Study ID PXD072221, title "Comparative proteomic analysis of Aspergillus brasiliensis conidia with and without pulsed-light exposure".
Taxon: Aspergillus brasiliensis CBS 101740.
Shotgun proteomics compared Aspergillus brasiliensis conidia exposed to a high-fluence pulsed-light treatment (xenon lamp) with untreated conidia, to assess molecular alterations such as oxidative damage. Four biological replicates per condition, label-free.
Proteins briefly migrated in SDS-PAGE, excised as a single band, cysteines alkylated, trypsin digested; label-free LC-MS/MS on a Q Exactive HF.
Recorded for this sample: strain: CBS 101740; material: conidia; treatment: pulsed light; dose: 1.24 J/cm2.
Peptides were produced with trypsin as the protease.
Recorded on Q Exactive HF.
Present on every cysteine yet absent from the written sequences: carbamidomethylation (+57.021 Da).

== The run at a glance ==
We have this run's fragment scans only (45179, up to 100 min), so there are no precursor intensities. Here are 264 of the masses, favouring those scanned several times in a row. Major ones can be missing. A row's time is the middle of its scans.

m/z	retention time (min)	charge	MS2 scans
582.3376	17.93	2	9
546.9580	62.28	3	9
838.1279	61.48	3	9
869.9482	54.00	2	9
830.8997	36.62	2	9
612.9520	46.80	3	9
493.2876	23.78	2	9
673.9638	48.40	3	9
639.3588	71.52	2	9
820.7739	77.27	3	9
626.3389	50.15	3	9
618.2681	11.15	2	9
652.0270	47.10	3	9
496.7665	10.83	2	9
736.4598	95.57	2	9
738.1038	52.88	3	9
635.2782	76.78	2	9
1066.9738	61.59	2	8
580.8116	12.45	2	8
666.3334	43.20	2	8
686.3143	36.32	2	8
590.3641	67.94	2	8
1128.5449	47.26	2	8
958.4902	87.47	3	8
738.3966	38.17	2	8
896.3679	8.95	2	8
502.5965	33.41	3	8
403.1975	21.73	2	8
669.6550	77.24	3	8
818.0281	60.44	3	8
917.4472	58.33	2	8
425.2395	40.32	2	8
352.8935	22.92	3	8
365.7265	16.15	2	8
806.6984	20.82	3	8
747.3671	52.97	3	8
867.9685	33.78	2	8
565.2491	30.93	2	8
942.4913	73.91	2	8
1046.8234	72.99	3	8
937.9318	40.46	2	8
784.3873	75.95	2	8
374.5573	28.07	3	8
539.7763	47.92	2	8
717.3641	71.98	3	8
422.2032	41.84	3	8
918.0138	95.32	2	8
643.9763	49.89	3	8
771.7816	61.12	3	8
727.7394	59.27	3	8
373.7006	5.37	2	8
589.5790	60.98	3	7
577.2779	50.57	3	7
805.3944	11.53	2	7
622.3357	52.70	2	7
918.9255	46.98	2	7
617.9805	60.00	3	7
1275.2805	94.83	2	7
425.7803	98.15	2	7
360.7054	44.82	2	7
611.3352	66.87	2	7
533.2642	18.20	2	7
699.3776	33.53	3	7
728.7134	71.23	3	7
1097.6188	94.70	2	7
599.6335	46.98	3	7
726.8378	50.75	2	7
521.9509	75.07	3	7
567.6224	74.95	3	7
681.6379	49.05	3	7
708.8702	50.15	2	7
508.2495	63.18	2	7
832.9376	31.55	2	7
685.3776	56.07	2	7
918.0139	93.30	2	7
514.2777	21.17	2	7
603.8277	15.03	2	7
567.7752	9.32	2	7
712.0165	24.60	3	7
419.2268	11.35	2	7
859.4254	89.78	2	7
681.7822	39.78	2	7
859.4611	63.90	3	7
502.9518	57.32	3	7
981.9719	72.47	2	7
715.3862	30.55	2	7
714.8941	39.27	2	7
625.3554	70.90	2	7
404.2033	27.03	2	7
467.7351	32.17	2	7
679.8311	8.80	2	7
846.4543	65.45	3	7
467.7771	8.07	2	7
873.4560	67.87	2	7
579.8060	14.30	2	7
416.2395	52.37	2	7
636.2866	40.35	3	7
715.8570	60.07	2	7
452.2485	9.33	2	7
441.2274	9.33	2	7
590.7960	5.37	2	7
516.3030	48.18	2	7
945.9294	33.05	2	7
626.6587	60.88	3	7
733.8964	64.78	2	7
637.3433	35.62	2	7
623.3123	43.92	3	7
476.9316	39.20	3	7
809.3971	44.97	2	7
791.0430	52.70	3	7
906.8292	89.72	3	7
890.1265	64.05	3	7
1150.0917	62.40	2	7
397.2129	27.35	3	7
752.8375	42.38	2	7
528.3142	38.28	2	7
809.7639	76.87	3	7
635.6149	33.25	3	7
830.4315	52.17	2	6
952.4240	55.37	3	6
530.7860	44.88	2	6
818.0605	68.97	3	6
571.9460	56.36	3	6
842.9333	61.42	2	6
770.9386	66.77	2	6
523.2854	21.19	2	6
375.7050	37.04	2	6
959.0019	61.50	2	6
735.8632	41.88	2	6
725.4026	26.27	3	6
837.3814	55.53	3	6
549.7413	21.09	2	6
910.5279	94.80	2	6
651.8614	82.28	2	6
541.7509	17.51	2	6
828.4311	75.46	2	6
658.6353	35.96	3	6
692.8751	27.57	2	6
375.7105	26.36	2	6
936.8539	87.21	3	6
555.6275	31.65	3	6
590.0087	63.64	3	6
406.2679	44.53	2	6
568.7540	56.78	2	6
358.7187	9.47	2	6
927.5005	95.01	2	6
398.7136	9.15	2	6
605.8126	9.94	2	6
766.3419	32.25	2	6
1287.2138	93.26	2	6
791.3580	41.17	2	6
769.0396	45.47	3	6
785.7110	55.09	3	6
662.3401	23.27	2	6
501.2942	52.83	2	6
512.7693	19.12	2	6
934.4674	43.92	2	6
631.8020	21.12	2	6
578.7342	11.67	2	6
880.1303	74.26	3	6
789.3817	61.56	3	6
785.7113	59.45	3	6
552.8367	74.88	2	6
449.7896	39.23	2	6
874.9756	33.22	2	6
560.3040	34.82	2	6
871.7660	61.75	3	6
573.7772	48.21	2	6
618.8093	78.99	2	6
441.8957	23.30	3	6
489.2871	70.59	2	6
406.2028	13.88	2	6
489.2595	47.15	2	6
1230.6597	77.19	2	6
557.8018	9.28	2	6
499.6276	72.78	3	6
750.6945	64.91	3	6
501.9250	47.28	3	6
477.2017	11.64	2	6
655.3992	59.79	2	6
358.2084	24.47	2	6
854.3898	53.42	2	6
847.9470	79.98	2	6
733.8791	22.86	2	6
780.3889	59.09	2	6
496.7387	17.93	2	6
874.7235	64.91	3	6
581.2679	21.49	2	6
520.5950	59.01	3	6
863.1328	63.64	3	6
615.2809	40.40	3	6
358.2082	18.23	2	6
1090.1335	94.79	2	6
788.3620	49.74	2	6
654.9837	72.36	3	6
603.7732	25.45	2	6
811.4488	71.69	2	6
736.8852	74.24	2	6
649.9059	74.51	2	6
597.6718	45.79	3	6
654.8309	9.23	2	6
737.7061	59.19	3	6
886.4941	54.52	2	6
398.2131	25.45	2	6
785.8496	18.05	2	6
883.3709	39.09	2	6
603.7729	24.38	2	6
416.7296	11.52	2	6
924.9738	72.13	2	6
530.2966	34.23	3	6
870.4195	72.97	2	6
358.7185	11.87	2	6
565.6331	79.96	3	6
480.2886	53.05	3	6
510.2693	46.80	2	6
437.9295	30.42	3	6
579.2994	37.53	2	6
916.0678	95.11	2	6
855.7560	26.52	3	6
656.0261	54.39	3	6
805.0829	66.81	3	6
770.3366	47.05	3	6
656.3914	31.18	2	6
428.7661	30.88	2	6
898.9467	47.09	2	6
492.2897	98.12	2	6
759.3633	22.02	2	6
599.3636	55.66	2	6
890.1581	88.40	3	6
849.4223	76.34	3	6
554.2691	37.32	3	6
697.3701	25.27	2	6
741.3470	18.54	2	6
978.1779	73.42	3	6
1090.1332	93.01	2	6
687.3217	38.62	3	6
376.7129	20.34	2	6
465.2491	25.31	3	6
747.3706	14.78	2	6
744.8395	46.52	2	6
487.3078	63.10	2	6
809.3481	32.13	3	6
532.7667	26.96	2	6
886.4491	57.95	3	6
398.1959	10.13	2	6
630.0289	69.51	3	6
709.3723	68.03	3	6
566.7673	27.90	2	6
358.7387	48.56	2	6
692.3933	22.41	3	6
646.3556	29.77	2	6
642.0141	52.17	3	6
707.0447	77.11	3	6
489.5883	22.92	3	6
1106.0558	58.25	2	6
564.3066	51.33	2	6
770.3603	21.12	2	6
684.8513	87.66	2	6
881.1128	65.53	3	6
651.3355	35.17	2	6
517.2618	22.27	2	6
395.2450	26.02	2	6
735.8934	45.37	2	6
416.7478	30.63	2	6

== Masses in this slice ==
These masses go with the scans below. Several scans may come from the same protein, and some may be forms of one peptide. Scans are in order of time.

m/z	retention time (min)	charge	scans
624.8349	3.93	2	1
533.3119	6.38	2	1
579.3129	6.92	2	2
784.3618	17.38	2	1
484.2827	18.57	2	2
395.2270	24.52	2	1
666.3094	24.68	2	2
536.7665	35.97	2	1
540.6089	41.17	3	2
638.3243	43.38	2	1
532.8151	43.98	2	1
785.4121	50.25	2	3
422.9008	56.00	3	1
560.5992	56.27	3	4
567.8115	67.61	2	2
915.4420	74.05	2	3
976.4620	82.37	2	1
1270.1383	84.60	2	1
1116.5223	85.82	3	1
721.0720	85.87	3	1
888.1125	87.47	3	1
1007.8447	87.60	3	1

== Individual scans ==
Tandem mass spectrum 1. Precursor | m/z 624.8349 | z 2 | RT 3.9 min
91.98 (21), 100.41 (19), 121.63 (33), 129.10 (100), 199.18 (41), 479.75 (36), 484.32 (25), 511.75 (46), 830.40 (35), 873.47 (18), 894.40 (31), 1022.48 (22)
Best candidate: LLKEEM(ox)DAKR, 90%
Protein: Ribosomal protein L19 (ASPBRDRAFT_343792, A0A1L9U7C4)
Peak assignments: 894.40 -> y_7, 1022.48 -> y_8 +K, 511.75 -> y_8^2, 484.32 -> b_4, 830.40 -> y_7-CH4SO, 479.75 -> y_8-CH4SO^2, 199.18 -> a_2

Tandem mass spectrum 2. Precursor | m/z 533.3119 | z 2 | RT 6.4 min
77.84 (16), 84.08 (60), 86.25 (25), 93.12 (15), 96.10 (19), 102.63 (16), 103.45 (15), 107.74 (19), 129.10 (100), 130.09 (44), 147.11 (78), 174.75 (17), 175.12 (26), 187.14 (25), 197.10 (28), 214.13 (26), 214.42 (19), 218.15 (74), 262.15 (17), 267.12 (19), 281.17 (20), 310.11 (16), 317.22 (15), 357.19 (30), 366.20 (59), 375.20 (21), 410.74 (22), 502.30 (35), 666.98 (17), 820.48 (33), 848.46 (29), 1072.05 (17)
Best candidate: GRPHLSTVAK, 99%
Protein: Beta-xylosidase C-terminal Concanavalin A-like domain-containing protein (ASPBRDRAFT_51220, A0A1L9UUQ8)
Peak assignments: 147.11 -> y_1 +K, 218.15 -> y_2 +A, 317.22 -> y_3 +V, 214.13 -> b_2 +GR, 281.17 -> b_5^2 +PHL, 375.20 -> b_7^2 +ST, 129.10 -> y_1-H2O, 130.09 -> y_1-NH3, 197.10 -> b_2-NH3, 366.20 -> b_7-H2O^2, 84.08 -> immonium K-NH3

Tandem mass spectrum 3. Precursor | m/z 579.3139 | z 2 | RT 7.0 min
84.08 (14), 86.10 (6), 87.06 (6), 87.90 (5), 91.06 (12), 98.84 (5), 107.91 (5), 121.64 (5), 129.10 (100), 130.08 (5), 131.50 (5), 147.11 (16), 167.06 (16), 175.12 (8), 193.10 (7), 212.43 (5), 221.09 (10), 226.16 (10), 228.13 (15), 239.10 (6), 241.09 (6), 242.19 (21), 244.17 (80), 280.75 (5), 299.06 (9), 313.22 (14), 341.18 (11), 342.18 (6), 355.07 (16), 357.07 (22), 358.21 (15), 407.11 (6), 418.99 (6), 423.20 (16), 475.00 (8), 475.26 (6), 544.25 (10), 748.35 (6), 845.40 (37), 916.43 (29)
Best candidate: LKAPTGDQAEK, 80%
Protein: Calcofluor white hypersensitive protein (ASPBRDRAFT_43371, A0A1L9UJY3), if the peptide is right
Peak assignments: 147.11 -> y_1 +K, 475.26 -> y_4 +QAE, 748.35 -> y_7 +TGD, 845.40 -> y_8 +P, 423.20 -> y_8^2, 916.43 -> y_9 +A, 242.19 -> b_2 +LK, 313.22 -> b_3 +A, 129.10 -> y_1-H2O, 130.08 -> y_1-NH3, 84.08 -> immonium K-NH3, 86.10 -> immonium L/I

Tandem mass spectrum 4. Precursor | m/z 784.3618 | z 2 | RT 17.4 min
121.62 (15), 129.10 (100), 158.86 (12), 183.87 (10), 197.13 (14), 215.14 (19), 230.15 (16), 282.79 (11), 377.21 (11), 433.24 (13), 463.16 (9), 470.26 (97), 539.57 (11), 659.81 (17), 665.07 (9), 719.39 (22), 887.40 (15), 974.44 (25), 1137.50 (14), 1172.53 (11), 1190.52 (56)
Best candidate: ITESYSSSQDPPEK, 90%
Protein: Glutathione S-transferase omega-like 2 (ASPBRDRAFT_59296, A0A1L9U5A7)
Peak assignments: 470.26 -> y_4, 887.40 -> y_8, 974.44 -> y_9 +S, 1137.50 -> y_10 +Y, 215.14 -> b_2 +IT, 129.10 -> y_1-H2O, 197.13 -> b_2-H2O

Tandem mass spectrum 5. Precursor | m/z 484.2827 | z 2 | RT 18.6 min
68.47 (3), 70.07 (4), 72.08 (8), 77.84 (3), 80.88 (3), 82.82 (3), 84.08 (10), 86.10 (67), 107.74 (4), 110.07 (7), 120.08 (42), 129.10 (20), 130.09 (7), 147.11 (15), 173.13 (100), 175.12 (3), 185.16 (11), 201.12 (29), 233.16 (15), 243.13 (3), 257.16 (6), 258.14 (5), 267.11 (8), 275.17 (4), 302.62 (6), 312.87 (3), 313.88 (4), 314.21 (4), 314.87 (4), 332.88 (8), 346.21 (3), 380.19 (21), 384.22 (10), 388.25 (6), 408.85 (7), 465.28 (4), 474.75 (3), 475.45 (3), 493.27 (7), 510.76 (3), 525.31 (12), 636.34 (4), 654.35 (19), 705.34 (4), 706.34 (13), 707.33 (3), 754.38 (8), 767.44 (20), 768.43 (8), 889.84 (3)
Best candidate: SLIEHIQK, 99%
Protein: Ribosomal protein L19 (ASPBRDRAFT_343792, A0A1L9U7C4)
Peak assignments: 147.11 -> y_1 +K, 275.17 -> y_2 +Q, 388.25 -> y_3 +I, 525.31 -> y_4 +H, 654.35 -> y_5 +E, 767.44 -> y_6 +I, 384.22 -> y_6^2, 201.12 -> b_2 +SL, 314.21 -> b_3 +I, 129.10 -> y_1-H2O, 130.09 -> y_1-NH3, 257.16 -> y_2-H2O, 258.14 -> y_2-NH3, 636.34 -> y_5-H2O, 173.13 -> a_2, 243.13 -> int(IE), 267.11 -> int(EH), 380.19 -> int(IEH), 84.08 -> immonium K-NH3, 86.10 -> immonium L/I, 110.07 -> immonium H

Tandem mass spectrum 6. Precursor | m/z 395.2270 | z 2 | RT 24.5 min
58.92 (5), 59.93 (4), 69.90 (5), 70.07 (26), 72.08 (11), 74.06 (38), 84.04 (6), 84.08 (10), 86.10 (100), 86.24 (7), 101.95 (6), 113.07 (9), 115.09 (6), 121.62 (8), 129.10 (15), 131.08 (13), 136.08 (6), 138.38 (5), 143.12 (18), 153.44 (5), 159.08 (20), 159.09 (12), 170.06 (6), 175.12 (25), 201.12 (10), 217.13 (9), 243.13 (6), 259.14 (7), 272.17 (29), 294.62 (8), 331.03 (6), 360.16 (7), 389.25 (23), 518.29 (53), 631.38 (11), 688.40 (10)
Best candidate: TGIELTR, 99%
Protein: Beta-xylosidase C-terminal Concanavalin A-like domain-containing protein (ASPBRDRAFT_51220, A0A1L9UUQ8)
Peak assignments: 175.12 -> y_1 +R, 389.25 -> y_3 +LT, 518.29 -> y_4 +E, 631.38 -> y_5 +I, 688.40 -> y_6 +G, 159.08 -> b_2 +TG, 259.14 -> y_2-NH3, 74.06 -> a_1, 131.08 -> a_2, 243.13 -> int(IE), 84.04 -> immonium E-H2O, 86.10 -> immonium L/I

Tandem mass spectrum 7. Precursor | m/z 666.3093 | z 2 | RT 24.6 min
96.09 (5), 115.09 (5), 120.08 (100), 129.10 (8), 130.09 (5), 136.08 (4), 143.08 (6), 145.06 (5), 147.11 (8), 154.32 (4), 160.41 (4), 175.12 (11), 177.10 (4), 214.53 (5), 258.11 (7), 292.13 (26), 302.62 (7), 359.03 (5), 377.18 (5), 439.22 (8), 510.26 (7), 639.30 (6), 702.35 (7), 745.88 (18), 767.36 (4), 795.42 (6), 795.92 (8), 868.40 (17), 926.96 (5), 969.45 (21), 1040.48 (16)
Best candidate: SGFATTQEAYEK, 99%
Protein: Glutathione S-transferase omega-like 2 (ASPBRDRAFT_59296, A0A1L9U5A7)
Peak assignments: 147.11 -> y_1 +K, 439.22 -> y_3 +YE, 510.26 -> y_4 +A, 639.30 -> y_5 +E, 767.36 -> y_6 +Q, 868.40 -> y_7 +T, 969.45 -> y_8 +T, 1040.48 -> y_9 +A, 145.06 -> b_2 +SG, 292.13 -> b_3 +F, 129.10 -> y_1-H2O, 130.09 -> y_1-NH3, 258.11 -> int(QE), 377.18 -> int(GFAT), 120.08 -> immonium F, 136.08 -> immonium Y

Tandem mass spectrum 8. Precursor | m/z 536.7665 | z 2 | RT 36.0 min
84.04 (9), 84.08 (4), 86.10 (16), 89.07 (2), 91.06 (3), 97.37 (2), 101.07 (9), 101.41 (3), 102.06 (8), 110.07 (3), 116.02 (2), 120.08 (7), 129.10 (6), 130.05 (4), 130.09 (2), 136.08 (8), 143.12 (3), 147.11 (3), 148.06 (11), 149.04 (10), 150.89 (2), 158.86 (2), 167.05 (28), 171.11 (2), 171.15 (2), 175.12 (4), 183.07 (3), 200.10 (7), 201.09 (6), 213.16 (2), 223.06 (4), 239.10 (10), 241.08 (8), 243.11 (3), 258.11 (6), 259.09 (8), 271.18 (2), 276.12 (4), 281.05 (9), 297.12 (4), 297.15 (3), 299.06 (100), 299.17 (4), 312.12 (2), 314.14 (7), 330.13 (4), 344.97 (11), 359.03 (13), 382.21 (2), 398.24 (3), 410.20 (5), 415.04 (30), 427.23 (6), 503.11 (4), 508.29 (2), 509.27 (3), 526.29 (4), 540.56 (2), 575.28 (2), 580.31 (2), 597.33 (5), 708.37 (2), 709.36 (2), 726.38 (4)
Best candidate: QNALVAEAQE, 99%
Protein: Ribosomal protein L19 (ASPBRDRAFT_343792, A0A1L9U7C4)
Peak assignments: 148.06 -> y_1 +E, 276.12 -> y_2 +Q, 243.11 -> b_2 +QN, 314.14 -> b_3 +A, 427.23 -> b_4 +L, 526.29 -> b_5 +V, 597.33 -> b_6 +A, 726.38 -> b_7 +E, 130.05 -> y_1-H2O, 258.11 -> y_2-H2O, 259.09 -> y_2-NH3, 330.13 -> y_3-NH3, 297.12 -> b_3-NH3, 410.20 -> b_4-NH3, 508.29 -> b_5-H2O, 509.27 -> b_5-NH3, 580.31 -> b_6-NH3, 708.37 -> b_7-H2O, 709.36 -> b_7-NH3, 101.07 -> a_1, 299.17 -> int(NAL), 398.24 -> int(NALV), 84.04 -> immonium E-H2O, 86.10 -> immonium L/I, 102.06 -> immonium E

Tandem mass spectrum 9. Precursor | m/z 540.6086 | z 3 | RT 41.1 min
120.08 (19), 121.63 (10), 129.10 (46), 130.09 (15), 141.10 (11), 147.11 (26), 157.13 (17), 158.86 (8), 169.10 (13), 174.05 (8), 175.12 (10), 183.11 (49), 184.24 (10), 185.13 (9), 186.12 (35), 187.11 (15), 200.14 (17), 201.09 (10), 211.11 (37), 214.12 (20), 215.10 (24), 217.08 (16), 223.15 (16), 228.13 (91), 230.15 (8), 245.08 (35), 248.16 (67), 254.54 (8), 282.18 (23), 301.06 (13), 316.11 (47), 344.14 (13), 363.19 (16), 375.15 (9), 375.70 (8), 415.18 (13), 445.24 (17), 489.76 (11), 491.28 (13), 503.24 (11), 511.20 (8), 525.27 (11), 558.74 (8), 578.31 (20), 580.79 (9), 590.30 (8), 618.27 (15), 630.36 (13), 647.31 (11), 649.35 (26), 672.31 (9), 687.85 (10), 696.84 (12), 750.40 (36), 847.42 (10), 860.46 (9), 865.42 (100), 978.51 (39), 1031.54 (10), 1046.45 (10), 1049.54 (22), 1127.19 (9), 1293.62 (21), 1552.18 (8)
Best candidate: LNVDEAIDTASKDTK, 99%
Protein: Calcofluor white hypersensitive protein (ASPBRDRAFT_43371, A0A1L9UJY3)
Peak assignments: 147.11 -> y_1 +K, 248.16 -> y_2 +T, 363.19 -> y_3 +D, 491.28 -> y_4 +K, 578.31 -> y_5 +S, 649.35 -> y_6 +A, 750.40 -> y_7 +T, 375.70 -> y_7^2, 865.42 -> y_8 +D, 978.51 -> y_9 +I, 489.76 -> y_9^2, 1049.54 -> y_10 +A, 525.27 -> y_10^2, 1293.62 -> y_12 +DE, 647.31 -> y_12^2, 696.84 -> y_13^2 +V, 228.13 -> b_2 +LN, 129.10 -> y_1-H2O, 130.09 -> y_1-NH3, 230.15 -> y_2-H2O, 1031.54 -> y_10-H2O, 580.79 -> y_11-H2O^2, 687.85 -> y_13-H2O^2, 211.11 -> b_2-NH3, 200.14 -> a_2, 157.13 -> int(AI-CO), 185.13 -> int(AI), 186.12 -> int(NV-CO), 187.11 -> int(VD-CO), 201.09 -> int(EA), 214.12 -> int(NV), 215.10 -> int(VD), 217.08 -> int(DT), 245.08 -> int(DE), 316.11 -> int(DEA), 344.14 -> int(VDE), 415.18 -> int(VDEA)

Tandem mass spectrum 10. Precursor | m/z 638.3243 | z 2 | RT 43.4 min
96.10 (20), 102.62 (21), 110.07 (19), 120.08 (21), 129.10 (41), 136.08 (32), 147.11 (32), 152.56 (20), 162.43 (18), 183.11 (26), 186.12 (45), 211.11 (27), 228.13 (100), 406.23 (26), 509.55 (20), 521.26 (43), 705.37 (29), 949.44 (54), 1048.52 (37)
Against scan 9, the neutral mass is about 344.17 Da lighter. Recurring here: scan 9's b_2 and y_1. Shifted by that mass: scan 9's y_7 to 406.23 (y_4 here), y_8 to 521.26 (y_5 here), y_10 to 705.37 (y_7 here), y_12 to 949.44 (y_9 here).
Best candidate: LNVDEAIDTASK, 99%
Protein: Calcofluor white hypersensitive protein (ASPBRDRAFT_43371, A0A1L9UJY3)
Peak assignments: 147.11 -> y_1 +K, 406.23 -> y_4 +TAS, 521.26 -> y_5 +D, 705.37 -> y_7 +AI, 949.44 -> y_9 +DE, 1048.52 -> y_10 +V, 228.13 -> b_2 +LN, 129.10 -> y_1-H2O, 211.11 -> b_2-NH3

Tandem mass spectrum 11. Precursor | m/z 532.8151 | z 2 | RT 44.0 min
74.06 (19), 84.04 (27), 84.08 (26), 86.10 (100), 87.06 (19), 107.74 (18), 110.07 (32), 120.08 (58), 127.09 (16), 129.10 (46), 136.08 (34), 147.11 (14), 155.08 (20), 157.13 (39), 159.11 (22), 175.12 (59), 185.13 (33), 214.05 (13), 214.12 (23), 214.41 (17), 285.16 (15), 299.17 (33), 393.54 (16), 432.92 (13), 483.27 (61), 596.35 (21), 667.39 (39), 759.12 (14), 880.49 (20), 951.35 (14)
Best candidate: ALNVAIPGGPR, 99%
Protein: JAB1/MPN/MOV34 metalloenzyme domain-containing protein (ASPBRDRAFT_42518, A0A1L9UME2)
Peak assignments: 175.12 -> y_1 +R, 483.27 -> y_5, 596.35 -> y_6 +I, 667.39 -> y_7 +A, 880.49 -> y_9 +NV, 185.13 -> b_2 +AL, 299.17 -> b_3 +N, 157.13 -> a_2, 127.09 -> int(PG-CO), 155.08 -> int(PG), 214.12 -> int(NV), 285.16 -> int(NVA), 86.10 -> immonium L/I, 87.06 -> immonium N

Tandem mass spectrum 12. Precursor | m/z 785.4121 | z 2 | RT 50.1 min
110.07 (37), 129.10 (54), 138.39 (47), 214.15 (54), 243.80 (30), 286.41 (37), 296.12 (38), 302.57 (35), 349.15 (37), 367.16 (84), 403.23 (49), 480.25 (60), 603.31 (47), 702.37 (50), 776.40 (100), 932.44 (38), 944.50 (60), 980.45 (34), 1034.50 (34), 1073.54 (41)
Best candidate: QPSALEIEVAEAQGK, 90%
Protein: Flavodoxin-like domain-containing protein (ASPBRDRAFT_40184, A0A1L9UTN1)
Peak assignments: 403.23 -> y_4, 603.31 -> y_6 +AE, 702.37 -> y_7 +V, 944.50 -> y_9 +IE, 1073.54 -> y_10 +E, 129.10 -> y_1-H2O, 296.12 -> b_3-NH3, 367.16 -> b_4-NH3, 480.25 -> b_5-NH3, 776.40 -> parent-H2O^2

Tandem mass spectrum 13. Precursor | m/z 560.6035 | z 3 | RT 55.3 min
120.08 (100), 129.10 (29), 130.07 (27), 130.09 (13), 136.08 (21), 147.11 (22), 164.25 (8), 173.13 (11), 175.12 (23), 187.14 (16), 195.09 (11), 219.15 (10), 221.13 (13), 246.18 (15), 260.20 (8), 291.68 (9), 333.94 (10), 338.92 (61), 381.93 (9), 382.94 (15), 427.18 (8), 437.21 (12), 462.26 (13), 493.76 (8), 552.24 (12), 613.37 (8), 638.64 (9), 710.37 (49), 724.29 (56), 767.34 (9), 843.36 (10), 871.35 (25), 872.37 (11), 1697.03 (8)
Best candidate: HGLEDGDFVTFSEVK, 99%
Protein: Glutathione S-transferase omega-like 2 (ASPBRDRAFT_59296, A0A1L9U5A7)
Peak assignments: 147.11 -> y_1 +K, 246.18 -> y_2 +V, 462.26 -> y_4 +SE, 710.37 -> y_6 +TF, 195.09 -> b_2 +HG, 437.21 -> b_4 +LE, 552.24 -> b_5 +D, 724.29 -> b_7 +GD, 871.35 -> b_8 +F, 767.34 -> b_14^2, 129.10 -> y_1-H2O, 130.09 -> y_1-NH3, 427.18 -> b_8-H2O^2, 843.36 -> a_8, 120.08 -> immonium F

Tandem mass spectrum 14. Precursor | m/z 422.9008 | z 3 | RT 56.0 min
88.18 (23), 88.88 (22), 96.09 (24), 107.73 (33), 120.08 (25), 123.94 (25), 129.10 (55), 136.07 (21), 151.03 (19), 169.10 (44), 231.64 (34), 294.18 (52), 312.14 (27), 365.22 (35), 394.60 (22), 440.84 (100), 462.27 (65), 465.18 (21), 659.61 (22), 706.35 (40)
Best candidate: KLYWDVPAFK, 90%
Protein: Glutathione S-transferase omega-like 2 (ASPBRDRAFT_59296, A0A1L9U5A7)
Peak assignments: 294.18 -> y_2 +FK, 365.22 -> y_3 +A, 462.27 -> y_4 +P, 231.64 -> y_4^2, 706.35 -> b_5, 129.10 -> y_1-H2O, 120.08 -> immonium F, 136.07 -> immonium Y

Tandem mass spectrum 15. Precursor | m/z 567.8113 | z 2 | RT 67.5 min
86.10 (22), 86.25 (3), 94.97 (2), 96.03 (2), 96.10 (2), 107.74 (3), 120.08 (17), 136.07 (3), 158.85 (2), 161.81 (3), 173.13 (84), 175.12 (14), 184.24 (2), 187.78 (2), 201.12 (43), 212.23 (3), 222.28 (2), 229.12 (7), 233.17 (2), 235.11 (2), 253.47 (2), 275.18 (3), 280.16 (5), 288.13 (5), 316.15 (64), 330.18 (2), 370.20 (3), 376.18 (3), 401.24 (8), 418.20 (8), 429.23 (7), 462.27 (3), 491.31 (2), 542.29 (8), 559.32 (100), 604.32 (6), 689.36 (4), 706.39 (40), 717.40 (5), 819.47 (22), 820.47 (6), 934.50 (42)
Best candidate: SLDLFPSSLR, 99%
Protein: Glutathione S-transferase omega-like 2 (ASPBRDRAFT_59296, A0A1L9U5A7)
Peak assignments: 175.12 -> y_1 +R, 462.27 -> y_4 +SSL, 559.32 -> y_5 +P, 280.16 -> y_5^2, 706.39 -> y_6 +F, 819.47 -> y_7 +L, 934.50 -> y_8 +D, 201.12 -> b_2 +SL, 316.15 -> b_3 +D, 429.23 -> b_4 +L, 542.29 -> y_5-NH3, 689.36 -> y_6-NH3, 401.24 -> y_7-H2O^2, 173.13 -> a_2, 229.12 -> int(LD), 86.10 -> immonium L/I, 120.08 -> immonium F

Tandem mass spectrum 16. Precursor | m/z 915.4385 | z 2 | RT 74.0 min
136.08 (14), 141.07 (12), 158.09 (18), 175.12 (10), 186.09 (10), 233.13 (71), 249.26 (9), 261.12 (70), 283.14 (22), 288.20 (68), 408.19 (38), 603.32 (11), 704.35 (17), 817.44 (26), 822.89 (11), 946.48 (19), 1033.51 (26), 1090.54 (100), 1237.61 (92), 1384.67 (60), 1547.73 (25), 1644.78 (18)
Best candidate: NAPYFFGSEITEADIR, 99%
Protein: Glutathione S-transferase omega-like 2 (ASPBRDRAFT_59296, A0A1L9U5A7)
Peak assignments: 175.12 -> y_1 +R, 288.20 -> y_2 +I, 603.32 -> y_5 +EAD, 704.35 -> y_6 +T, 817.44 -> y_7 +I, 946.48 -> y_8 +E, 1033.51 -> y_9 +S, 1090.54 -> y_10 +G, 1237.61 -> y_11 +F, 1384.67 -> y_12 +F, 1547.73 -> y_13 +Y, 1644.78 -> y_14 +P, 822.89 -> y_14^2, 186.09 -> b_2 +NA, 283.14 -> b_3 +P, 158.09 -> a_2, 233.13 -> int(PY-CO), 261.12 -> int(PY), 408.19 -> int(PYF), 136.08 -> immonium Y

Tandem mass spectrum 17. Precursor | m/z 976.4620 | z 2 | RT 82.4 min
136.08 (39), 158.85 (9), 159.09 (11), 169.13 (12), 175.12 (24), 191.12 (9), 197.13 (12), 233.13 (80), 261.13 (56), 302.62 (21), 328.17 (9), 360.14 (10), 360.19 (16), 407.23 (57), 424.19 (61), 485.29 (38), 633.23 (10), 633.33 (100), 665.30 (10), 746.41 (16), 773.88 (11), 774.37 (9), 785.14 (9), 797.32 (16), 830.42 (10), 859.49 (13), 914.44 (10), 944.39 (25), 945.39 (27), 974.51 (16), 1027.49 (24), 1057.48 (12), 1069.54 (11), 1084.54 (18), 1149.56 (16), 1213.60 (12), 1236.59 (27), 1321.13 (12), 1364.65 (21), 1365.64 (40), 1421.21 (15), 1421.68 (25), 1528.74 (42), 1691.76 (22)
Best candidate: M(ox)LYYEFDDLLPEPYK, 90%
Protein: Glutathione S-transferase omega-like 2 (ASPBRDRAFT_59296, A0A1L9U5A7)
Peak assignments: 407.23 -> y_3 +PYK, 633.33 -> y_5 +PE, 746.41 -> y_6 +L, 859.49 -> y_7 +L, 974.51 -> y_8 +D, 1236.59 -> y_10 +FD, 1365.64 -> y_11 +E, 1528.74 -> y_12 +Y, 1691.76 -> y_13 +Y, 261.13 -> b_2 +M(ox)L, 424.19 -> b_3 +Y, 197.13 -> b_2-CH4SO, 360.19 -> b_3-CH4SO, 233.13 -> a_2, 136.08 -> immonium Y

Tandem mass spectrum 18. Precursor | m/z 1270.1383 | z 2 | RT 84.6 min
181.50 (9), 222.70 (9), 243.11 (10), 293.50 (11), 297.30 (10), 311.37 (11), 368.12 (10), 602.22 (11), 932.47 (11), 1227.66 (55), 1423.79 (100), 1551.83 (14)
Best candidate: DNWADWSLQPVPSGGGAATLELVR, 60%
Protein: Beta-xylosidase C-terminal Concanavalin A-like domain-containing protein (ASPBRDRAFT_51220, A0A1L9UUQ8), if the peptide is right
Peak assignments: 1227.66 -> y_13, 1423.79 -> y_15 +PV, 1551.83 -> y_16 +Q, 602.22 -> b_5, 243.11 -> int(GGGA)

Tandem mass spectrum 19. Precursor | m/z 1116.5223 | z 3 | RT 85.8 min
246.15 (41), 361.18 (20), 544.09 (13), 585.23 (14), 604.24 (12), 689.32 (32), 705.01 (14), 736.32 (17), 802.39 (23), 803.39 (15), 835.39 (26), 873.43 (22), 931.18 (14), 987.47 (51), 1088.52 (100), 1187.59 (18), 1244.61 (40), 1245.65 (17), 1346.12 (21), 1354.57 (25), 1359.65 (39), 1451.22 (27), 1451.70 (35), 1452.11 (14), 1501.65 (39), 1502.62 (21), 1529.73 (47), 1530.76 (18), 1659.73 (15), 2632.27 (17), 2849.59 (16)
Best candidate: VGPDTEHVFNEEFWEGLDGVTNALDNVDAR via the M+2 peak, 99%
Protein: Glutathione S-transferase omega-like 2 (ASPBRDRAFT_59296, A0A1L9U5A7)
Peak assignments: 246.15 -> y_2 +AR, 361.18 -> y_3 +D, 689.32 -> y_6 +DNV, 802.39 -> y_7 +L, 873.43 -> y_8 +A, 987.47 -> y_9 +N, 1088.52 -> y_10 +T, 1187.59 -> y_11 +V, 1244.61 -> y_12 +G, 1359.65 -> y_13 +D, 1529.73 -> y_15 +GL, 736.32 -> b_7, 835.39 -> b_8 +V, 1354.57 -> b_12, 1501.65 -> b_13 +F

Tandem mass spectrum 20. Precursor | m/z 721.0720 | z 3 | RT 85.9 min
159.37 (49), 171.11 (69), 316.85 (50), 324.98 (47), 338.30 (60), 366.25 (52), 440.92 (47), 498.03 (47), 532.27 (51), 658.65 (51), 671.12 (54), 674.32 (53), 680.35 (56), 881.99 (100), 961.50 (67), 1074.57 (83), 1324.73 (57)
Best candidate: GLLDPLEVHLLDFPNISIR, 90%
Protein: JAB1/MPN/MOV34 metalloenzyme domain-containing protein (ASPBRDRAFT_42518, A0A1L9UME2)
Peak assignments: 961.50 -> y_8, 1074.57 -> y_9 +L, 1324.73 -> y_11 +HL, 881.99 -> y_15^2, 171.11 -> b_2 +GL

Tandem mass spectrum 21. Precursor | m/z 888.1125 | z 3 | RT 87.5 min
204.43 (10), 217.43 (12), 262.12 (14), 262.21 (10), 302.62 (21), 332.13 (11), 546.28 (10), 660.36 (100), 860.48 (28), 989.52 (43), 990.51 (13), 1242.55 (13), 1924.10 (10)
Best candidate: FNPVYQWLYFDSLESLPTSVTR, 60%
Protein: Glutathione S-transferase omega-like 2 (ASPBRDRAFT_59296, A0A1L9U5A7), if the peptide is right
Peak assignments: 660.36 -> y_6, 860.48 -> y_8 +SL, 989.52 -> y_9 +E, 262.12 -> b_2 +FN

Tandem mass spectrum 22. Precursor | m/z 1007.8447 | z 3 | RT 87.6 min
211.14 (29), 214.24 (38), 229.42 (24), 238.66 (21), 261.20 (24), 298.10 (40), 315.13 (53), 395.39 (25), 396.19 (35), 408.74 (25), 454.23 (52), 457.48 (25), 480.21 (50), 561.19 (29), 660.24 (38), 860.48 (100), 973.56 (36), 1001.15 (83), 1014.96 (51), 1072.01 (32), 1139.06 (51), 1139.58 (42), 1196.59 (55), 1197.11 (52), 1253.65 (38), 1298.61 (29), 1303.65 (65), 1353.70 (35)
Best candidate: QGEVTIDQIWDRFEVDDIPLQDFLK via the M+2 peak, 90%
Protein: Glutathione S-transferase omega-like 2 (ASPBRDRAFT_59296, A0A1L9U5A7)
Peak assignments: 860.48 -> y_7, 973.56 -> y_8 +I, 1139.06 -> y_18^2, 1196.59 -> y_19^2 +D, 1303.65 -> y_21^2 +TI, 315.13 -> b_3 +QGE, 298.10 -> b_3-NH3, 396.19 -> b_4-H2O, 1014.96 -> b_17-H2O^2, 1298.61 -> b_22-NH3^2, 1001.15 -> parent-H2O^3, 211.14 -> int(IP), 454.23 -> int(PLQD)

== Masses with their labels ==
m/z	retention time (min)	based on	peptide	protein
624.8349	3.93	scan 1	LLKEEM(ox)DAKR	Ribosomal protein L19 (A0A1L9U7C4)
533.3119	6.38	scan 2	GRPHLSTVAK	Beta-xylosidase C-terminal Concanavalin A-like domain-containing protein (A0A1L9UUQ8)
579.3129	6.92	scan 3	LKAPTGDQAEK (uncertain)	Calcofluor white hypersensitive protein (A0A1L9UJY3), if the peptide is right
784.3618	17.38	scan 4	ITESYSSSQDPPEK	Glutathione S-transferase omega-like 2 (A0A1L9U5A7)
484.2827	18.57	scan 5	SLIEHIQK	Ribosomal protein L19 (A0A1L9U7C4)
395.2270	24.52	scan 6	TGIELTR	Beta-xylosidase C-terminal Concanavalin A-like domain-containing protein (A0A1L9UUQ8)
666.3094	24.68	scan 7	SGFATTQEAYEK	Glutathione S-transferase omega-like 2 (A0A1L9U5A7)
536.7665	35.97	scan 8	QNALVAEAQE	Ribosomal protein L19 (A0A1L9U7C4)
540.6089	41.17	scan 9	LNVDEAIDTASKDTK	Calcofluor white hypersensitive protein (A0A1L9UJY3)
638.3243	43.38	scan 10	LNVDEAIDTASK	Calcofluor white hypersensitive protein (A0A1L9UJY3)
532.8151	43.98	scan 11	ALNVAIPGGPR	JAB1/MPN/MOV34 metalloenzyme domain-containing protein (A0A1L9UME2)
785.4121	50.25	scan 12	QPSALEIEVAEAQGK	Flavodoxin-like domain-containing protein (A0A1L9UTN1)
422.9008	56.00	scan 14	KLYWDVPAFK	Glutathione S-transferase omega-like 2 (A0A1L9U5A7)
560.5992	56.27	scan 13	HGLEDGDFVTFSEVK	Glutathione S-transferase omega-like 2 (A0A1L9U5A7)
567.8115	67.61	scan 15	SLDLFPSSLR	Glutathione S-transferase omega-like 2 (A0A1L9U5A7)
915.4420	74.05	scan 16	NAPYFFGSEITEADIR	Glutathione S-transferase omega-like 2 (A0A1L9U5A7)
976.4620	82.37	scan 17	M(ox)LYYEFDDLLPEPYK	Glutathione S-transferase omega-like 2 (A0A1L9U5A7)
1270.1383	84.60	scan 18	DNWADWSLQPVPSGGGAATLELVR (uncertain)	Beta-xylosidase C-terminal Concanavalin A-like domain-containing protein (A0A1L9UUQ8), if the peptide is right
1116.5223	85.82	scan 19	VGPDTEHVFNEEFWEGLDGVTNALDNVDAR via the M+2 peak	Glutathione S-transferase omega-like 2 (A0A1L9U5A7)
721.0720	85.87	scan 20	GLLDPLEVHLLDFPNISIR	JAB1/MPN/MOV34 metalloenzyme domain-containing protein (A0A1L9UME2)
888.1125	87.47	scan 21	FNPVYQWLYFDSLESLPTSVTR (uncertain)	Glutathione S-transferase omega-like 2 (A0A1L9U5A7), if the peptide is right
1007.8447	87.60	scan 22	QGEVTIDQIWDRFEVDDIPLQDFLK via the M+2 peak	Glutathione S-transferase omega-like 2 (A0A1L9U5A7)

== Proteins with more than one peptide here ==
- Scans 1, 5 and 8: 3 peptides of Ribosomal protein L19 (ASPBRDRAFT_343792, A0A1L9U7C4). These scans cover residues 137-144, 154-163 and 181-190 of its 190 residues.
- Scans 2 and 6: 2 peptides of Beta-xylosidase C-terminal Concanavalin A-like domain-containing protein (ASPBRDRAFT_51220, A0A1L9UUQ8). These scans cover residues 93-109 of its 196 residues. Scan 18 may belong here too.
- Scans 4, 7, 13, 14, 15, 16, 17, 19 and 22: 9 peptides of Glutathione S-transferase omega-like 2 (ASPBRDRAFT_59296, A0A1L9U5A7). These scans cover residues 209-223, 520-549, 582-595, 924-948, 1264-1288, 1309-1320, 1341-1356 and 1392-1401 of its 1447 residues. Scan 21 may belong here too.
- Scans 9 and 10: 2 peptides of Calcofluor white hypersensitive protein (ASPBRDRAFT_43371, A0A1L9UJY3). These scans cover residues 66-80 of its 127 residues. Scan 3 may belong here too.
- Scans 11 and 20: 2 peptides of JAB1/MPN/MOV34 metalloenzyme domain-containing protein (ASPBRDRAFT_42518, A0A1L9UME2). These scans cover residues 277-287 and 1885-1903 of its 2353 residues.